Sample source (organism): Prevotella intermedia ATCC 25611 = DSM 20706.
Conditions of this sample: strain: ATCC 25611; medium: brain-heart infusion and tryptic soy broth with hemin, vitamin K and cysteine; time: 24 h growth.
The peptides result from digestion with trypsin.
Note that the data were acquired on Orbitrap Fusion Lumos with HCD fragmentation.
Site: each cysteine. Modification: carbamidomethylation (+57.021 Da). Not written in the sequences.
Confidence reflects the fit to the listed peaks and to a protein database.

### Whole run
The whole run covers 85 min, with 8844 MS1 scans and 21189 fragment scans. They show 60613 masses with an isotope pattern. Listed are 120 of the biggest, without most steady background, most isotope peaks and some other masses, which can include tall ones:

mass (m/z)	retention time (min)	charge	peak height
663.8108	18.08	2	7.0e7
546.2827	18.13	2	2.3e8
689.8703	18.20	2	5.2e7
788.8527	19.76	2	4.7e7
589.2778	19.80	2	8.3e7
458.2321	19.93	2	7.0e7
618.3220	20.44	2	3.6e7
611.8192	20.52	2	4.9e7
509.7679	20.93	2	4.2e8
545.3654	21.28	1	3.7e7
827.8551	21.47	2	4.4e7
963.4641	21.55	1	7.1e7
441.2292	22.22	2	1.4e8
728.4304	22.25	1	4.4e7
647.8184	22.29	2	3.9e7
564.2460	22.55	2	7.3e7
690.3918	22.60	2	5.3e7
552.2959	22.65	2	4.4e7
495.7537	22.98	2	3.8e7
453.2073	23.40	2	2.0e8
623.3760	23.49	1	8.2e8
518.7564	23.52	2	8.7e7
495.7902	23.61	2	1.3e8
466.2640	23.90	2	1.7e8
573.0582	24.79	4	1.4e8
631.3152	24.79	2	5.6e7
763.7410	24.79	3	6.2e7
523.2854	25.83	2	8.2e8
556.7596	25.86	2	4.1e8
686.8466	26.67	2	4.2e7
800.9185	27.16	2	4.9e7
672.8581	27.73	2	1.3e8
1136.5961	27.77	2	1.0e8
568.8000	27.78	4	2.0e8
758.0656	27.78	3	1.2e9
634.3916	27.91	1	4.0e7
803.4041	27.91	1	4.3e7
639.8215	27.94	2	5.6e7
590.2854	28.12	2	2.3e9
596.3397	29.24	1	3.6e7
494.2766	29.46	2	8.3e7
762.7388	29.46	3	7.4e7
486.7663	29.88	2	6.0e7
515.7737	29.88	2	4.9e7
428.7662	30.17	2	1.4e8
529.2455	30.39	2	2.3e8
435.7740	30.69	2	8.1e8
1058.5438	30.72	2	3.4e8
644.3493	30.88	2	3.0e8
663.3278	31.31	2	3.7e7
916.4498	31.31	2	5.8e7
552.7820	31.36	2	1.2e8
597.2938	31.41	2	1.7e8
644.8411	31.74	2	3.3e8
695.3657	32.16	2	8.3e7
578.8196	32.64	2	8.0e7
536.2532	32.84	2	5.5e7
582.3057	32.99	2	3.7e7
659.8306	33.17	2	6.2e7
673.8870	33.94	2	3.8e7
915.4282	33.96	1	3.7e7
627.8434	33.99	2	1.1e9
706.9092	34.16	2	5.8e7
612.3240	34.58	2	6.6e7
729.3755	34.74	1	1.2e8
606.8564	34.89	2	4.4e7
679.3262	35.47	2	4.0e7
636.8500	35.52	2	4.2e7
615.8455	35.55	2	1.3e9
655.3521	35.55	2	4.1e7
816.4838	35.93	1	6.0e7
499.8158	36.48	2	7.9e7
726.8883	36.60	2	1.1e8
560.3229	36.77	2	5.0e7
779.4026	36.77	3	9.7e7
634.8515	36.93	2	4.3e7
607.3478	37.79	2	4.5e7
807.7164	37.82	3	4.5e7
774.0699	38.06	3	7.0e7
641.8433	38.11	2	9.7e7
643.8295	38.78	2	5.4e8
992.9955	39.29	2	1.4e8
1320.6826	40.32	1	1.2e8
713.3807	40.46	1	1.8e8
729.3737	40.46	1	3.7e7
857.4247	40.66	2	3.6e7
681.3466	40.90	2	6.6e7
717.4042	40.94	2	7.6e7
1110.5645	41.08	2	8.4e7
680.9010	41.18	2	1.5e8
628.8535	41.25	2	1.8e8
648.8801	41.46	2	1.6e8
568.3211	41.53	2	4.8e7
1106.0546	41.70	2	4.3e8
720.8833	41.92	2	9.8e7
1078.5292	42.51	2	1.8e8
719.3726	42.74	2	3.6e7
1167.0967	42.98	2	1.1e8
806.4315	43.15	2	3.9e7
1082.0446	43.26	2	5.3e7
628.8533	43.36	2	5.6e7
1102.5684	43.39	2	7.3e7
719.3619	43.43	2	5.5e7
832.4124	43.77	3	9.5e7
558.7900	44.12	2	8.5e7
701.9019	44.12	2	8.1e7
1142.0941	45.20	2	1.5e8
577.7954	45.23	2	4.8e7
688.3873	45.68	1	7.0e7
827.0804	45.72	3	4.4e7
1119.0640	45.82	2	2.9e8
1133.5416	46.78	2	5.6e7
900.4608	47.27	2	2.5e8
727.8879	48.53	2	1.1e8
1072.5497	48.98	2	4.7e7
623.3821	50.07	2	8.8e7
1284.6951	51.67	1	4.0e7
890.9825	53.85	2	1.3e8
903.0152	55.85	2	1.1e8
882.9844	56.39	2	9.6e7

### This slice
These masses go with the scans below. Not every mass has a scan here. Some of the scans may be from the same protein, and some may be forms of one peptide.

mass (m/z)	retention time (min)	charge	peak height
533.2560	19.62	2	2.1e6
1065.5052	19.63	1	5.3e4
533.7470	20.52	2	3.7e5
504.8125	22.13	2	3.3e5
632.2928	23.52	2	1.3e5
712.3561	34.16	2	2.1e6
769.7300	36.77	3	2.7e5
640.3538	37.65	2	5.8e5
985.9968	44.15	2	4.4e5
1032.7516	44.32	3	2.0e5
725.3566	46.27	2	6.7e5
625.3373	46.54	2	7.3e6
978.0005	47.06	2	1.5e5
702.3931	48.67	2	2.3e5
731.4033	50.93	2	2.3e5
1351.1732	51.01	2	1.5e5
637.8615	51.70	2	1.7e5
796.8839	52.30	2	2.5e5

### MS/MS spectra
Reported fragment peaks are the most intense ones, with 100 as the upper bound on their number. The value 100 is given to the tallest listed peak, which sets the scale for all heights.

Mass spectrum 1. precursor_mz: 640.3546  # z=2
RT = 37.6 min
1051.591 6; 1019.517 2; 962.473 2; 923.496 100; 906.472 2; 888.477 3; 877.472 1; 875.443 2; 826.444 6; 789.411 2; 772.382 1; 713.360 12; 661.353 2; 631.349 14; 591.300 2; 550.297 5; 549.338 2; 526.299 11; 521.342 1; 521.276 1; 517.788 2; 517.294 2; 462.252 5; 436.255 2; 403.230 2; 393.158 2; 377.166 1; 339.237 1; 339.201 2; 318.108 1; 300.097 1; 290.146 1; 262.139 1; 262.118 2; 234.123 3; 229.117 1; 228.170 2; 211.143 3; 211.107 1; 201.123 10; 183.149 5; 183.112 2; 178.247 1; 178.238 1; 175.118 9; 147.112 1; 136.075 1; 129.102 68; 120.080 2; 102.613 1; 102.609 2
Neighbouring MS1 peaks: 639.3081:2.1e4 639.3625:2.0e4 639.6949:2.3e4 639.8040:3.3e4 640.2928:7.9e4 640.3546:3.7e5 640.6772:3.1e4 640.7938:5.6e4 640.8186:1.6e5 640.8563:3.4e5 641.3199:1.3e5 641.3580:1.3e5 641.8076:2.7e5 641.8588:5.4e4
Call: EVKPIYFLDR
Reliability: 99%
Close rivals: none close
From: GLPGLI family protein (CTM46_00915, A0A1P8JJ35)
Annotation:
ion	m/z
y1	175.118
y2	290.146
y3	403.230
y4	550.297
y5	713.360
y6	826.444
y7	923.496
y7^2	462.252
y8	1051.591
y8^2	526.299
b2	229.117
b7	877.472
y7-17	906.472
y8-18^2	517.294
y8-17^2	517.788
b2-18	211.107
b3-18	339.201
b4-18	436.255
b5-18	549.338
a2	201.123
parent-18^2	631.349
int. PI-28	183.149
int. PI	211.143
int. VK	228.170
int. KPI	339.237
int. PIYF	521.276
F immonium	120.080
Y immonium	136.075
Probably mixed in: NFMVQAGDLASK/2 at m/z 640.82, with y1 147.112, b2 262.118, b3 393.158, y7 661.353, y8 789.411, y9 888.477, y10 1019.517

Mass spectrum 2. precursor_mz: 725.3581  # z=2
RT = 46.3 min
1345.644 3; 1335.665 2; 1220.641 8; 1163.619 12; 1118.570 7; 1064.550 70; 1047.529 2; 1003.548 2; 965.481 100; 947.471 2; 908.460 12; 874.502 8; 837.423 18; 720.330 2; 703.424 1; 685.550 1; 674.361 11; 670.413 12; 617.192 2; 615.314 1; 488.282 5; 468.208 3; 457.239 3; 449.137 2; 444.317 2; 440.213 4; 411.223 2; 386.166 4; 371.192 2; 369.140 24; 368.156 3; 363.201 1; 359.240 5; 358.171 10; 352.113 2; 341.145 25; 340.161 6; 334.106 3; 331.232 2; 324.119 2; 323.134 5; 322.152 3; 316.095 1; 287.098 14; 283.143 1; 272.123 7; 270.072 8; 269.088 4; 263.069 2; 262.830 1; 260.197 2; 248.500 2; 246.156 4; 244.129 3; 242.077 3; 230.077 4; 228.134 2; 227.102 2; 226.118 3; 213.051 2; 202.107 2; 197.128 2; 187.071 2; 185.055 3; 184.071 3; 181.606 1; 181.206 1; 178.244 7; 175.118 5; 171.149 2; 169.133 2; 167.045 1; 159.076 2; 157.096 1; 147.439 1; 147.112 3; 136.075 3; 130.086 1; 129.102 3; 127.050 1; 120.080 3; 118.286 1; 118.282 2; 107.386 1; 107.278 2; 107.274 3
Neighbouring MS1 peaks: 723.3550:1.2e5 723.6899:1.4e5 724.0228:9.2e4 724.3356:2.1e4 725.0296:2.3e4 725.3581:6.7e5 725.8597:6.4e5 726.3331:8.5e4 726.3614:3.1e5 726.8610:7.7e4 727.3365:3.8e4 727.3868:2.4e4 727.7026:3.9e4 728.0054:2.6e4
Call: NDGVVGAYWEIAR
Reliability: 99%
Close rivals: none close
From: DUF5020 domain-containing protein (CTM53_01600, A0A246ETV7)
Annotation:
ion	m/z
y1	175.118
y2	246.156
y3	359.240
y4	488.282
y5	674.361
y6	837.423
y7	908.460
y8	965.481
y9	1064.550
y10	1163.619
y11	1220.641
y12	1335.665
b2	230.077
b3	287.098
b4	386.166
y8-18	947.471
y9-17	1047.529
b2-17	213.051
b3-18	269.088
b3-17	270.072
b4-18	368.156
b4-17	369.140
b5-17	468.208
a4	358.171
int. GV-28	129.102
int. GV	157.096
int. VGA	228.134
int. DGV	272.123
int. DGVV	371.192
Y immonium	136.075
Probably mixed in: DAM(ox)DEGFPELAIK/2 at m/z 726.34, with y1 147.112, b2 187.071, y2 260.197, y3 331.232, b3 334.106, y4 444.317, y6 670.413, y8 874.502, y9 1003.548, y10 1118.570

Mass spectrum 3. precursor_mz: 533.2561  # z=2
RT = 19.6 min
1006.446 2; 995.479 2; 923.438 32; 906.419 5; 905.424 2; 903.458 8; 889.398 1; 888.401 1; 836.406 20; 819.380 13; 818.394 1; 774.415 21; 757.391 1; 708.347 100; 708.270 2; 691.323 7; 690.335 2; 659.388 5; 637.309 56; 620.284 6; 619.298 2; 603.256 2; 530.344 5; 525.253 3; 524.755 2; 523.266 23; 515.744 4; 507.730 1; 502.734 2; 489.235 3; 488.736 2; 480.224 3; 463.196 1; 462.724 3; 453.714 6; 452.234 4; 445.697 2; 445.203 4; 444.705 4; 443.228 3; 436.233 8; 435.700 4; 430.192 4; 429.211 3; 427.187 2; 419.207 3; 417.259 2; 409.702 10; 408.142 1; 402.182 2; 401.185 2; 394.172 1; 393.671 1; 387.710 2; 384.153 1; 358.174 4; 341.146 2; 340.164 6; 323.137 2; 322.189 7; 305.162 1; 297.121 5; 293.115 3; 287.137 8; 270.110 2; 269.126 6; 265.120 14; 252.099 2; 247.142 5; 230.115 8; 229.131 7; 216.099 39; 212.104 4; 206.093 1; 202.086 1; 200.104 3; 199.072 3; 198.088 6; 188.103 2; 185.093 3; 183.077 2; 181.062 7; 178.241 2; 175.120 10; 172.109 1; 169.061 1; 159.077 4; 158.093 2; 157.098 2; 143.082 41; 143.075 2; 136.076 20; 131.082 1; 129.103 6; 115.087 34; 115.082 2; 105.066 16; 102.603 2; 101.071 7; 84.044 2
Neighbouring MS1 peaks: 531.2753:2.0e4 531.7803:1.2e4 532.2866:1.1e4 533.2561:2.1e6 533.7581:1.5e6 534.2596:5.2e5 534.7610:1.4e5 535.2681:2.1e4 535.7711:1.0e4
Call: AASQANSNFR
Reliability: 99%
Close rivals: none close
From: Cell envelope biogenesis protein LolA (CTM58_10055, A0A2M8TQ75)
Annotation:
ion	m/z
y1	175.120
y2	322.189
y3	436.233
y4	523.266
y5	637.309
y6	708.347
y7	836.406
y8	923.438
b2	143.082
b3	230.115
b4	358.174
b5	429.211
y1-17	158.093
y2-17	305.162
y3-17	419.207
y5-18	619.298
y5-17	620.284
y6-18	690.335
y6-17	691.323
y7-18	818.394
y7-17	819.380
y7-18^2	409.702
y8-18	905.424
y8-17	906.419
y8-17^2	453.714
y9-18^2	488.736
b3-18	212.104
b4-18	340.164
b4-17	341.146
a2	115.087
int. AS-28	131.082
int. AS	159.077
int. QA-28	172.109
int. SQ-28	188.103
int. SQ-18	198.088
int. QA	200.104
int. SQ	216.099
int. ASQ-18	269.126
int. ASQ	287.137
int. NSNF	463.196
Q-17 immonium	84.044
Q immonium	101.071
Probably mixed in: YEDEINKR/2 at m/z 533.76, with b2 293.115, b3 408.142, y3 417.259, y4 530.344, y5 659.388, y6 774.415, y7 903.458

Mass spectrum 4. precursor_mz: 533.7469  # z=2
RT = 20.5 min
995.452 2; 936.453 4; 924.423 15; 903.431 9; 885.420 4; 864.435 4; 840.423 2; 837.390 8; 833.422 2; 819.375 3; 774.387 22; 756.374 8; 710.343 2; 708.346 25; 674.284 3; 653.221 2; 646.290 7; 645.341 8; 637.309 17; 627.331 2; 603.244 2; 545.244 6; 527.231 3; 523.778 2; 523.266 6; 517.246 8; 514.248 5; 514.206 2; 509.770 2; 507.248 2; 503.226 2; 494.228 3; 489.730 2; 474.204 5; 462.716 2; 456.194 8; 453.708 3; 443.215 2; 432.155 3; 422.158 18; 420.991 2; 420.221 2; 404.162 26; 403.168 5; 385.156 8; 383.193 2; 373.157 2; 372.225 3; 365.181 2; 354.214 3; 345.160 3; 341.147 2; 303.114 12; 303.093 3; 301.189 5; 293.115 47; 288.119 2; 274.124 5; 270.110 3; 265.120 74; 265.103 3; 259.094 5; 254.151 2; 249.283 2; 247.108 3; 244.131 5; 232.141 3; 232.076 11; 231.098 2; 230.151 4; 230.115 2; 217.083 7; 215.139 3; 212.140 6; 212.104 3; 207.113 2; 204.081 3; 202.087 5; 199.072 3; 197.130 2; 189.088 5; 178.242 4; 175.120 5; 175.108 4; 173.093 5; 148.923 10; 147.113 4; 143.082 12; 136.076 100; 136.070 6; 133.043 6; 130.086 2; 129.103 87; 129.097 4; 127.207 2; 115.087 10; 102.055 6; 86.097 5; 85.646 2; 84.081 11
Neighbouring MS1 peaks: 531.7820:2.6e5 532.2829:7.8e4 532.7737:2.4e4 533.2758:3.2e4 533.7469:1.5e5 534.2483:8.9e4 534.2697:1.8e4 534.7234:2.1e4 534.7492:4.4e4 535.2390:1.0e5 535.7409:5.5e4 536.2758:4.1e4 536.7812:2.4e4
Relative to scan 3, this peptide measures about 0.98 Da heavier. Recurring here: scan 3's b2, b3, y1, y4, y5 and y6. Moved by the same mass: scan 3's y7 to 837.390, y8 to 924.423.
Call: AASQ(deam)ANSNFR
Reliability: 90%
Close rivals: none close
From: Cell envelope biogenesis protein LolA (CTM58_10055, A0A2M8TQ75)
Annotation:
ion	m/z
y1	175.120
y4	523.266
y5	637.309
y6	708.346
y7	837.390
y8	924.423
y8^2	462.716
y9	995.452
b2	143.082
b3	230.115
y7-18	819.375
y8-18^2	453.708
b3-18	212.104
b4-18	341.147
a2	115.087

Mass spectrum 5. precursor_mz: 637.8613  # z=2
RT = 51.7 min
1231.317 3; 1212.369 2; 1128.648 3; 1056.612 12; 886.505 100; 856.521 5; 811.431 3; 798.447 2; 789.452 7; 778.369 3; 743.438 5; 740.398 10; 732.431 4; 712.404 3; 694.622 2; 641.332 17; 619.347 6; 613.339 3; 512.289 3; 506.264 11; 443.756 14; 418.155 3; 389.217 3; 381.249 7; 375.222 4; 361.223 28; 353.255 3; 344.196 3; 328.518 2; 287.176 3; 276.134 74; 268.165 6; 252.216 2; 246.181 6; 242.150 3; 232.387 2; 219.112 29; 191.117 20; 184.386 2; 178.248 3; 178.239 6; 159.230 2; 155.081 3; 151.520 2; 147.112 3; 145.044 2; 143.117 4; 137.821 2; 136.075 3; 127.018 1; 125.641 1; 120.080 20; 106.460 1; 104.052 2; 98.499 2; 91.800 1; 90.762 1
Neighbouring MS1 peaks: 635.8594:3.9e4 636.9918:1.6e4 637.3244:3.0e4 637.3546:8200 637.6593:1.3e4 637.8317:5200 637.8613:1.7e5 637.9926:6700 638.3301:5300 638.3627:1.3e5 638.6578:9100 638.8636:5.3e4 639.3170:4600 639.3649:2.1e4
Call: FAGLPGLIMEVK
Reliability: 99%
Close rivals: none close
From: GLPGLI family protein (CTM46_00915, A0A1P8JJ35)
Annotation:
ion	m/z
y1	147.112
y2	246.181
y3	375.222
y4	506.264
y5	619.347
y6	732.431
y7	789.452
y8	886.505
y8^2	443.756
y10	1056.612
b2	219.112
b3	276.134
b4	389.217
a2	191.117
a4	361.223
int. PG	155.081
int. AGL	242.150
int. GLP	268.165
int. LPGL	381.249
int. PGLIM	512.289
int. PGLIME	641.332
M immonium	104.052
F immonium	120.080

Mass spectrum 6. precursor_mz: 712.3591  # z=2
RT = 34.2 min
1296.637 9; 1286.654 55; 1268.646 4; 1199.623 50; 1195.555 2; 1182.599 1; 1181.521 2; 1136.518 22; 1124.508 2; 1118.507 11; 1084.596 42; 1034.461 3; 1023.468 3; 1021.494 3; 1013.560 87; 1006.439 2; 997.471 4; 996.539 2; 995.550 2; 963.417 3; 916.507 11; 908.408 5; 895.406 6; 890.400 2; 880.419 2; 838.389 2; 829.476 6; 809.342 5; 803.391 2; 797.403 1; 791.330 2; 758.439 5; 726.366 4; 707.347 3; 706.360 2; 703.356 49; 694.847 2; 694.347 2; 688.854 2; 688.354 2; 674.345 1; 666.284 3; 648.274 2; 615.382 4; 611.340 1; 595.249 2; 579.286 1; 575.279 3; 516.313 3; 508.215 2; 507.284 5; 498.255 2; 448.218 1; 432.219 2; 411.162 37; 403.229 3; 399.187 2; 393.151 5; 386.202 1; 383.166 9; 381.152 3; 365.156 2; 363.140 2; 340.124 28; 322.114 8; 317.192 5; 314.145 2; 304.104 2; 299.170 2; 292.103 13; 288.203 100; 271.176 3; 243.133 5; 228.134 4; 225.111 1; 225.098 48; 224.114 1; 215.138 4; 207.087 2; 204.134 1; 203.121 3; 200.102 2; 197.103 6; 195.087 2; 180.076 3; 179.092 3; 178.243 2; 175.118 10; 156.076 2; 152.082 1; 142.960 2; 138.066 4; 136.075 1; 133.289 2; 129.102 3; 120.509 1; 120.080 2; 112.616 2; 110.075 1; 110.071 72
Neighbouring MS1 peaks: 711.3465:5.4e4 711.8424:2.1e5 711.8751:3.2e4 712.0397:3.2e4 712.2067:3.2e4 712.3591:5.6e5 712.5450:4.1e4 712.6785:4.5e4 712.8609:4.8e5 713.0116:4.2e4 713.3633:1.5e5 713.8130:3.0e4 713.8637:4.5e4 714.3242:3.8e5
Call: HSDAPSAE(me)VIDLR
Reliability: 90%
Close rivals: none close
From: Cell envelope biogenesis protein LolA (CTM58_10055, A0A2M8TQ75)
Annotation:
ion	m/z
y1	175.118
y2	288.203
y3	403.229
y4	516.313
y5	615.382
y6	758.439
y7	829.476
y8	916.507
y9	1013.560
y9^2	507.284
y10	1084.596
y11	1199.623
y12	1286.654
b2	225.098
b3	340.124
b4	411.162
b5	508.215
b6	595.249
b7	666.284
b8	809.342
b9	908.408
b10	1021.494
b11	1136.518
y2-17	271.176
y3-17	386.202
y9-18	995.550
y9-17	996.539
y11-17	1182.599
y12-18	1268.646
b2-18	207.087
b3-18	322.114
b4-18	393.151
b7-18	648.274
b8-18	791.330
b9-18	890.400
b11-18	1118.507
a2	197.103
a4	383.166
a9	880.419
parent-18^2	703.356
int. E(me)V-28	215.138
int. E(me)V	243.133
int. PSAE(me)	399.187
int. PSAE(me)V	498.255
int. PSAE(me)VI	611.340
H immonium	110.071

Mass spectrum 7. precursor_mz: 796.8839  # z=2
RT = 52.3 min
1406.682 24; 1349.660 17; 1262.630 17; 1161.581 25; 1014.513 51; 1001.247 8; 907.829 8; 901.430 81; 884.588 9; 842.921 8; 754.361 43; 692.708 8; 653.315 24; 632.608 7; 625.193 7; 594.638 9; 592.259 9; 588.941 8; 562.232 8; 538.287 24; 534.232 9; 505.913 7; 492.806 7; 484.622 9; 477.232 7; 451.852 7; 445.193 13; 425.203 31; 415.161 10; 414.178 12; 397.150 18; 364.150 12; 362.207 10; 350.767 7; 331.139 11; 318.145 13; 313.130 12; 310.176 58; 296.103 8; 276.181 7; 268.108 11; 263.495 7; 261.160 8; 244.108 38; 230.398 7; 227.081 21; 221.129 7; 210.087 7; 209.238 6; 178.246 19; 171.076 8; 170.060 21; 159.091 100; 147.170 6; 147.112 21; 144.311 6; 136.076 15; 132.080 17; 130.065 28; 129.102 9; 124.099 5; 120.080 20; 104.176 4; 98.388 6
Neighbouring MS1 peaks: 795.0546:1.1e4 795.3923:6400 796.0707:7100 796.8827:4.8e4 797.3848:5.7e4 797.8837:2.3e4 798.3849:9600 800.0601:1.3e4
Call: WGSTFLFTDIDYK
Reliability: 99%
Close rivals: none close
From: DUF5020 domain-containing protein (CTM53_01600, A0A246ETV7)
Annotation:
ion	m/z
y1	147.112
y2	310.176
y3	425.203
y4	538.287
y5	653.315
y6	754.361
y7	901.430
y8	1014.513
y9	1161.581
y10	1262.630
y11	1349.660
y12	1406.682
b2	244.108
b3	331.139
y1-18	129.102
b3-18	313.130
b4-18	414.178
int. FL	261.160
int. TFL	362.207
int. FTD	364.150
int. TDID	445.193
int. LFTD	477.232
F immonium	120.080
Y immonium	136.076
W immonium	159.091

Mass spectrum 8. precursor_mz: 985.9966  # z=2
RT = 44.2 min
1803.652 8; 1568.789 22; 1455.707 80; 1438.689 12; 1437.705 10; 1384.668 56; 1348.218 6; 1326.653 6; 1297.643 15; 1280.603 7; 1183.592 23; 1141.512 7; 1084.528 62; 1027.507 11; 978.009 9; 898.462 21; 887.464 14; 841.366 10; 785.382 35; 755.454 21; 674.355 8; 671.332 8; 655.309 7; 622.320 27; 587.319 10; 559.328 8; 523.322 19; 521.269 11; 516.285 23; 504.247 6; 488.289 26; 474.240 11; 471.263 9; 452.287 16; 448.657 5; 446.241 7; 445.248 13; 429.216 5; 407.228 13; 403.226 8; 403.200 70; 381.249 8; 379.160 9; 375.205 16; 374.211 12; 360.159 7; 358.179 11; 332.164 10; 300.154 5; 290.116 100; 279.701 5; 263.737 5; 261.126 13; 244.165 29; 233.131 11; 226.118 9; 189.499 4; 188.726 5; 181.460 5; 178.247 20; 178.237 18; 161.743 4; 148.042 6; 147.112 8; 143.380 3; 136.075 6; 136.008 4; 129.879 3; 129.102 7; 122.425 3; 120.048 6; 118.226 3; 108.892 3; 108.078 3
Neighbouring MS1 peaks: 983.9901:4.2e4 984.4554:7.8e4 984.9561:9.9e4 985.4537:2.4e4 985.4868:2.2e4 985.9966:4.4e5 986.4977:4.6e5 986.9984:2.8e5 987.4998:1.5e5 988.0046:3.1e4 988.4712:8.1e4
Call: AAM(ox)LLASNVGEIYTNYPK
Reliability: 99%
Close rivals: none close
From: GLPGLI family protein (CTM46_00915, A0A1P8JJ35)
Annotation:
ion	m/z
y1	147.112
y2	244.165
y3	407.228
y4	521.269
y5	622.320
y6	785.382
y7	898.462
y8	1027.507
y9	1084.528
y10	1183.592
y11	1297.643
y12	1384.668
y13	1455.707
y14	1568.789
b3	290.116
b4	403.200
b5	516.285
b6	587.319
b7	674.355
b9	887.464
y1-18	129.102
y4-17	504.247
y11-17	1280.603
y13-18	1437.705
y13-17	1438.689
b3-64	226.118
b5-64	452.287
b6-64	523.322
a4	375.205
a5	488.289
a6	559.328
int. M(ox)L-28	233.131
int. M(ox)L	261.126
int. GEI	300.154
int. AM(ox)L	332.164
int. M(ox)LL	374.211
int. YTN	379.160
int. AM(ox)LL	445.248
Y immonium	136.075

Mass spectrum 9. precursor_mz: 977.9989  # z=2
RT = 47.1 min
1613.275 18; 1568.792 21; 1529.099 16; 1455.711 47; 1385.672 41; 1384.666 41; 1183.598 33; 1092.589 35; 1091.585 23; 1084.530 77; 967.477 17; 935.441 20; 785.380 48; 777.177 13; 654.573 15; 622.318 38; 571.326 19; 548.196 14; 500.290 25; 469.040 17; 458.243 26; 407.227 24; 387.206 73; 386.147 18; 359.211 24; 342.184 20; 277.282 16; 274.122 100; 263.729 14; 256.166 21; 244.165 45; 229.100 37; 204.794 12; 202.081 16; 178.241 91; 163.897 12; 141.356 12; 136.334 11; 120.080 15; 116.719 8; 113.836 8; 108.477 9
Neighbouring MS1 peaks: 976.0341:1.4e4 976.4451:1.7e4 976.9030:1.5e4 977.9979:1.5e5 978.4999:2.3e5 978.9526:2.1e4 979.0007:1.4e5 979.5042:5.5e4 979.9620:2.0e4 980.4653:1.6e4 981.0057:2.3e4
Against scan 8, this peptide measures about 16.00 Da lighter. Shared peaks include that scan's y3, y5, y6, y9, y10, y12, y13 and y14. Shifted by that mass: that scan's b3 to 274.122, b4 to 387.206, b5 to 500.290, b6 to 571.326.
Call: AAMLLASNVGEIYTNYPK
Reliability: 99%
Close rivals: none close
From: GLPGLI family protein (CTM46_00915, A0A1P8JJ35)
Annotation:
ion	m/z
y2	244.165
y3	407.227
y5	622.318
y6	785.380
y9	1084.530
y10	1183.598
y12	1384.666
y13	1455.711
y14	1568.792
b3	274.122
b4	387.206
b5	500.290
b6	571.326
a4	359.211
int. SN	202.081
y12 iso1	1385.672

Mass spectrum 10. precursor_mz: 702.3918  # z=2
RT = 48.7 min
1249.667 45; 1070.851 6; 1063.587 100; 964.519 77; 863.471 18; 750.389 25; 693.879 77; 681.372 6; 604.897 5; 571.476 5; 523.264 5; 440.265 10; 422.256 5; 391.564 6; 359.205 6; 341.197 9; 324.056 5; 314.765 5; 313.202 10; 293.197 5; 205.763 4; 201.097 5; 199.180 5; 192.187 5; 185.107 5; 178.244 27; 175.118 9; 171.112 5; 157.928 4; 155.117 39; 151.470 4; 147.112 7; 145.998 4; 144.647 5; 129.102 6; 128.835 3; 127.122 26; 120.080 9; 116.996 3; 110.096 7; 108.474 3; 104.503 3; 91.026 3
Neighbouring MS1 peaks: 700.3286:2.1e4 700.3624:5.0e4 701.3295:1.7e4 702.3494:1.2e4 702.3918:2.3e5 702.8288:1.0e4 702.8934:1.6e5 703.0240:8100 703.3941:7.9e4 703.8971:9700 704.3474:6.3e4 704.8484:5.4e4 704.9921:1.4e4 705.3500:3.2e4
Call: (+26)-KWVTINISNFR
Reliability: 90%
Close rivals: none close
From: Cell envelope biogenesis protein LolA (CTM58_10055, A0A2M8TQ75)
Annotation:
ion	m/z
y1	175.118
y4	523.264
y6	750.389
y7	863.471
y8	964.519
y9	1063.587
y10	1249.667
b1	155.117
b2	341.197
b3	440.265
b3-18	422.256
a1	127.122
a2	313.202
parent-17^2	693.879
F immonium	120.080

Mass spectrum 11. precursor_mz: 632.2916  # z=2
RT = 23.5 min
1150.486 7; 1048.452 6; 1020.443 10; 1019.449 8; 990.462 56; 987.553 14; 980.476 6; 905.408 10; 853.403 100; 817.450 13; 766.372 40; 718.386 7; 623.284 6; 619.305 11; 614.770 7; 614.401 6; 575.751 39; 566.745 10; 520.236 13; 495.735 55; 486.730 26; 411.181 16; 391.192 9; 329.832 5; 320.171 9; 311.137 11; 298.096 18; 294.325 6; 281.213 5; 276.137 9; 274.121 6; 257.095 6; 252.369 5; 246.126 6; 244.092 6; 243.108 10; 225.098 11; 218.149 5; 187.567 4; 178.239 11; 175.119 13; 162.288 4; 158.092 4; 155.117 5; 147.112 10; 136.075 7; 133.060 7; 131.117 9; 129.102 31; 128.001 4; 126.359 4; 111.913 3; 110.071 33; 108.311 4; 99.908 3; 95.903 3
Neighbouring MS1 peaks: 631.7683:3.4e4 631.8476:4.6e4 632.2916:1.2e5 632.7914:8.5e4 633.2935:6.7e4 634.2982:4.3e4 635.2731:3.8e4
Call: ICHSFVESER
Reliability: 99%
Close rivals: none close
From: GLPGLI family protein (CTM46_00915, A0A1P8JJ35)
Annotation:
ion	m/z
y1	175.119
y3	391.192
y4	520.236
y5	619.305
y6	766.372
y7	853.403
y8	990.462
y8^2	495.735
y9	1150.486
y9^2	575.751
b2	274.121
b3	411.181
y1-17	158.092
y8-18^2	486.730
y9-18^2	566.745
a2	246.126
parent-18^2	623.284
int. HS	225.098
int. CH	298.096
H immonium	110.071

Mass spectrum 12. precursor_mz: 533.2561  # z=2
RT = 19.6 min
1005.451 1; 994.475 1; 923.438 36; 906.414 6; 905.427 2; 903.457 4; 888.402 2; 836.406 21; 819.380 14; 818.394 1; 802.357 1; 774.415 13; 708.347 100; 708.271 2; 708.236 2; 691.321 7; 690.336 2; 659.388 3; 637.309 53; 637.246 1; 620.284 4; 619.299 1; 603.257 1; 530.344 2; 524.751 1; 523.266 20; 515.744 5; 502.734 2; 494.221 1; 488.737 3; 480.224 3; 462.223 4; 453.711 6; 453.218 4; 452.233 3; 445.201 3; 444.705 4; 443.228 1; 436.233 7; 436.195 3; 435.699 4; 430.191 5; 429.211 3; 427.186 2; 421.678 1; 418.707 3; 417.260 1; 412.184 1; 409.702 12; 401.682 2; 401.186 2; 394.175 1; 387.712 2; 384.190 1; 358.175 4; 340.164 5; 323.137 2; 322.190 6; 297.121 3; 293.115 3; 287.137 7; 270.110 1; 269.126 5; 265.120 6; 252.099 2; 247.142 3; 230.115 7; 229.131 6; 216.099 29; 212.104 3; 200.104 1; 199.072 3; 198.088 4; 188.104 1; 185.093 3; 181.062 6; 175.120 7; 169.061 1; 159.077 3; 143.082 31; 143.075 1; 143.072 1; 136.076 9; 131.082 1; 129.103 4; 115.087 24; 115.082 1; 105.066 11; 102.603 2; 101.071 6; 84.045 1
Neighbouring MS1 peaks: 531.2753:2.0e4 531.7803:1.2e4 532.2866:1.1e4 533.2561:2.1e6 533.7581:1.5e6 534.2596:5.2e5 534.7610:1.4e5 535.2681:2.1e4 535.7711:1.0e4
Same precursor as scan 3 and at about the same time. Recurring here: that scan's y1, y2, y3, y4, y5, y6, y7 and y8.
Call: AASQANSNFR
Reliability: 99%
Close rivals: none close
From: Cell envelope biogenesis protein LolA (CTM58_10055, A0A2M8TQ75)
Annotation:
ion	m/z
y1	175.120
y2	322.190
y3	436.233
y4	523.266
y5	637.309
y6	708.347
y7	836.406
y7^2	418.707
y8	923.438
y8^2	462.223
y9	994.475
b2	143.082
b3	230.115
b4	358.175
b5	429.211
y5-18	619.299
y5-17	620.284
y6-18	690.336
y6-17	691.321
y7-18	818.394
y7-17	819.380
y7-18^2	409.702
y8-18	905.427
y8-17	906.414
y8-18^2	453.218
y8-17^2	453.711
y9-18^2	488.737
b3-18	212.104
b4-18	340.164
b5-17	412.184
a2	115.087
parent-17^2	524.751
int. AS-28	131.082
int. AS	159.077
int. SQ-28	188.104
int. SQ-18	198.088
int. QA	200.104
int. SQ	216.099
int. ASQ-18	269.126
int. ASQ	287.137
Q-17 immonium	84.045
Q immonium	101.071
Probably mixed in: YEDEINKR/2 at m/z 533.76, with b2 293.115, y3 417.260, y4 530.344, y5 659.388, y6 774.415, y7 903.457

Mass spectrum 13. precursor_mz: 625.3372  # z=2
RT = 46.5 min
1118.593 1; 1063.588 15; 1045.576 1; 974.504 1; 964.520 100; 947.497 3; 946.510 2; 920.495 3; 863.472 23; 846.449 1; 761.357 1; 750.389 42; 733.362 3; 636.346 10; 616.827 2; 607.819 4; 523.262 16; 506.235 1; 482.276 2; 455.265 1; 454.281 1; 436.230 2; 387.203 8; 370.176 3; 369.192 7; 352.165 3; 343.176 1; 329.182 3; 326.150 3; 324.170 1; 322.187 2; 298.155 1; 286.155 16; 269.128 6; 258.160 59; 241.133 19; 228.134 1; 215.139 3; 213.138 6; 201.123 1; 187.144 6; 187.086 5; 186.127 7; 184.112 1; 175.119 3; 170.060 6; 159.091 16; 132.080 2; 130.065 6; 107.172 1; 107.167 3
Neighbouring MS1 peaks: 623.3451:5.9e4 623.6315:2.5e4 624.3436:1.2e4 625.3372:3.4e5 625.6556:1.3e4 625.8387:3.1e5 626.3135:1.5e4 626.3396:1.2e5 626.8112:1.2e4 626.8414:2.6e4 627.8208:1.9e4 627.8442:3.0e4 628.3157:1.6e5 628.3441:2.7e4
Relative to scan 10, the neutral mass is about 154.11 Da lighter. Shared peaks include scan 10's y1, y4, y6, y7, y8 and y9. Moved by the same mass: that scan's b3 to 286.155 (b2 here).
Call: WVTINISNFR
Reliability: 99%
Close rivals: none close
From: Cell envelope biogenesis protein LolA (CTM58_10055, A0A2M8TQ75)
Annotation:
ion	m/z
y1	175.119
y2	322.187
y3	436.230
y4	523.262
y5	636.346
y6	750.389
y7	863.472
y8	964.520
y9	1063.588
b2	286.155
b3	387.203
y4-17	506.235
y6-17	733.362
y7-17	846.449
y8-18	946.510
y8-17	947.497
y9-18	1045.576
b3-18	369.192
b4-18	482.276
a2	258.160
parent-17^2	616.827
int. TI-28	187.144
int. VT	201.123
int. TI	215.139
int. IN	228.134
int. TIN	329.182
W immonium	159.091

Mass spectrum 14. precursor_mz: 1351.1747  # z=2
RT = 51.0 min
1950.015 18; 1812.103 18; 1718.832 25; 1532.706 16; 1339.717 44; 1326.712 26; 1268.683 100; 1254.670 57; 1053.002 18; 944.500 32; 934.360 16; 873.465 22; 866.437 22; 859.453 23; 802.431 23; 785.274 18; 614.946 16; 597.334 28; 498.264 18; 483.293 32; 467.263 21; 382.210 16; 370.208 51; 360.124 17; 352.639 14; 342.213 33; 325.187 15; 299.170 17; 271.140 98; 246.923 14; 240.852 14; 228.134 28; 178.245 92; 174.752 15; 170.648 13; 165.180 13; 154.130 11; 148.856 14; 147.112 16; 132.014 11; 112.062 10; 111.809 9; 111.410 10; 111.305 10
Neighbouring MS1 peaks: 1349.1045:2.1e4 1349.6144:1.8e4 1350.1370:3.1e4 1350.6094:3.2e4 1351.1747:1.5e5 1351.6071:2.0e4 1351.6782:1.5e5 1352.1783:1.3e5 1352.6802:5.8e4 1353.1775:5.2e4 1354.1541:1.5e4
Call: no confident match

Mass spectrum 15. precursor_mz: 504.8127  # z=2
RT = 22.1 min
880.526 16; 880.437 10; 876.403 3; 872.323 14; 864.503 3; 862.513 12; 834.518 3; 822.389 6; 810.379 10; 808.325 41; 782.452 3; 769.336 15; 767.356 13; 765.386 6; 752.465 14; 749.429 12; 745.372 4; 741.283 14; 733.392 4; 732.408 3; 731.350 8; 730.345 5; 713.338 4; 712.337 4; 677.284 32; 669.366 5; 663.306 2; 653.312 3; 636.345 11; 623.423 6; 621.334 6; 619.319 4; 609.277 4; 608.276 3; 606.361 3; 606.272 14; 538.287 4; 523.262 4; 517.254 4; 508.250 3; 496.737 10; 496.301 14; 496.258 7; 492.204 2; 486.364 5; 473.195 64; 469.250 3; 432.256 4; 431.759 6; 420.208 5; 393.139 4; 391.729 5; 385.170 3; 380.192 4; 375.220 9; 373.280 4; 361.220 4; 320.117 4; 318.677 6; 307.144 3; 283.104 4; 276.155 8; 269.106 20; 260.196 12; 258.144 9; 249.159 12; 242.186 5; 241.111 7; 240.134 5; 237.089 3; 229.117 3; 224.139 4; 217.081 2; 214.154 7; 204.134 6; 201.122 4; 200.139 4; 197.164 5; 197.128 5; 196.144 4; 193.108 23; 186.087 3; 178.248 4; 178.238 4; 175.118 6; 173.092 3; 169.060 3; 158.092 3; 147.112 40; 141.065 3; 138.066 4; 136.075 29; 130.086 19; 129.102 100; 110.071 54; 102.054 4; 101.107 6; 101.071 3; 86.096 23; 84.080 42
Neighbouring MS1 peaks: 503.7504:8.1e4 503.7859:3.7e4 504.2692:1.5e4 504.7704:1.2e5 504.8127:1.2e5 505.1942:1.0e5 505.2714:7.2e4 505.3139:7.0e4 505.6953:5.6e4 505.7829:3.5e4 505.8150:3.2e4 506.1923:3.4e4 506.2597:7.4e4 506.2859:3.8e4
Call: KQEHLLLK
Reliability: 99%
Close rivals: none close
From: GLPGLI family protein (CTM46_00915, A0A1P8JJ35)
Annotation:
ion	m/z
y1	147.112
y2	260.196
y3	373.280
y4	486.364
y5	623.423
y6	752.465
y7	880.526
b4	523.262
b5	636.345
b5^2	318.677
b6	749.429
b6^2	375.220
b7	862.513
b7^2	431.759
y1-18	129.102
y1-17	130.086
y2-18	242.186
y7-17^2	432.256
b2-17	240.134
b5-17	619.319
b6-17	732.408
a1	101.107
a7	834.518
parent-17^2	496.301
int. EHL	380.192
int. QEHL	508.250
K-17 immonium	84.080
L/I immonium	86.096
Q immonium	101.071
E immonium	102.054
H immonium	110.071

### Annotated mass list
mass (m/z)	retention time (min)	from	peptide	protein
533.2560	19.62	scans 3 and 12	AASQANSNFR	Cell envelope biogenesis protein LolA (A0A2M8TQ75)
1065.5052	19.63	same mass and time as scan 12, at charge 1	AASQANSNFR	Cell envelope biogenesis protein LolA (A0A2M8TQ75)
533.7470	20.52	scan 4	AASQ(deam)ANSNFR	Cell envelope biogenesis protein LolA (A0A2M8TQ75)
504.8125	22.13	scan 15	KQEHLLLK	GLPGLI family protein (A0A1P8JJ35)
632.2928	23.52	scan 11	ICHSFVESER	GLPGLI family protein (A0A1P8JJ35)
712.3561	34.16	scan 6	HSDAPSAE(me)VIDLR	Cell envelope biogenesis protein LolA (A0A2M8TQ75)
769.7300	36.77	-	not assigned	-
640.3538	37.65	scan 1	EVKPIYFLDR	GLPGLI family protein (A0A1P8JJ35)
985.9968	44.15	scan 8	AAM(ox)LLASNVGEIYTNYPK	GLPGLI family protein (A0A1P8JJ35)
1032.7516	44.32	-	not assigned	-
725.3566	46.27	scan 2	NDGVVGAYWEIAR	DUF5020 domain-containing protein (A0A246ETV7)
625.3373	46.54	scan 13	WVTINISNFR	Cell envelope biogenesis protein LolA (A0A2M8TQ75)
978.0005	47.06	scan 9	AAMLLASNVGEIYTNYPK	GLPGLI family protein (A0A1P8JJ35)
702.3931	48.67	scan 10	(+26)-KWVTINISNFR	Cell envelope biogenesis protein LolA (A0A2M8TQ75)
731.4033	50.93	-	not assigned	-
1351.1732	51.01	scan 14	not assigned	-
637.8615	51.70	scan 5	FAGLPGLIMEVK	GLPGLI family protein (A0A1P8JJ35)
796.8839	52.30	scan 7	WGSTFLFTDIDYK	DUF5020 domain-containing protein (A0A246ETV7)

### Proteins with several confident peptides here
- Scans 1, 5, 8, 9, 11 and 15: 5 peptides of GLPGLI family protein (CTM46_00915, A0A1P8JJ35). These scans cover residues 71-80, 100-117, 186-197, 215-224 and 236-243 of its 280 residues.
- Scans 2 and 7: 2 peptides of DUF5020 domain-containing protein (CTM53_01600, A0A246ETV7). These scans cover residues 55-80 of its 249 residues.
- Scans 3, 4, 6, 10, 12 and 13: 4 peptides of Cell envelope biogenesis protein LolA (CTM58_10055, A0A2M8TQ75). These scans cover residues 168-188 and 191-203 of its 203 residues.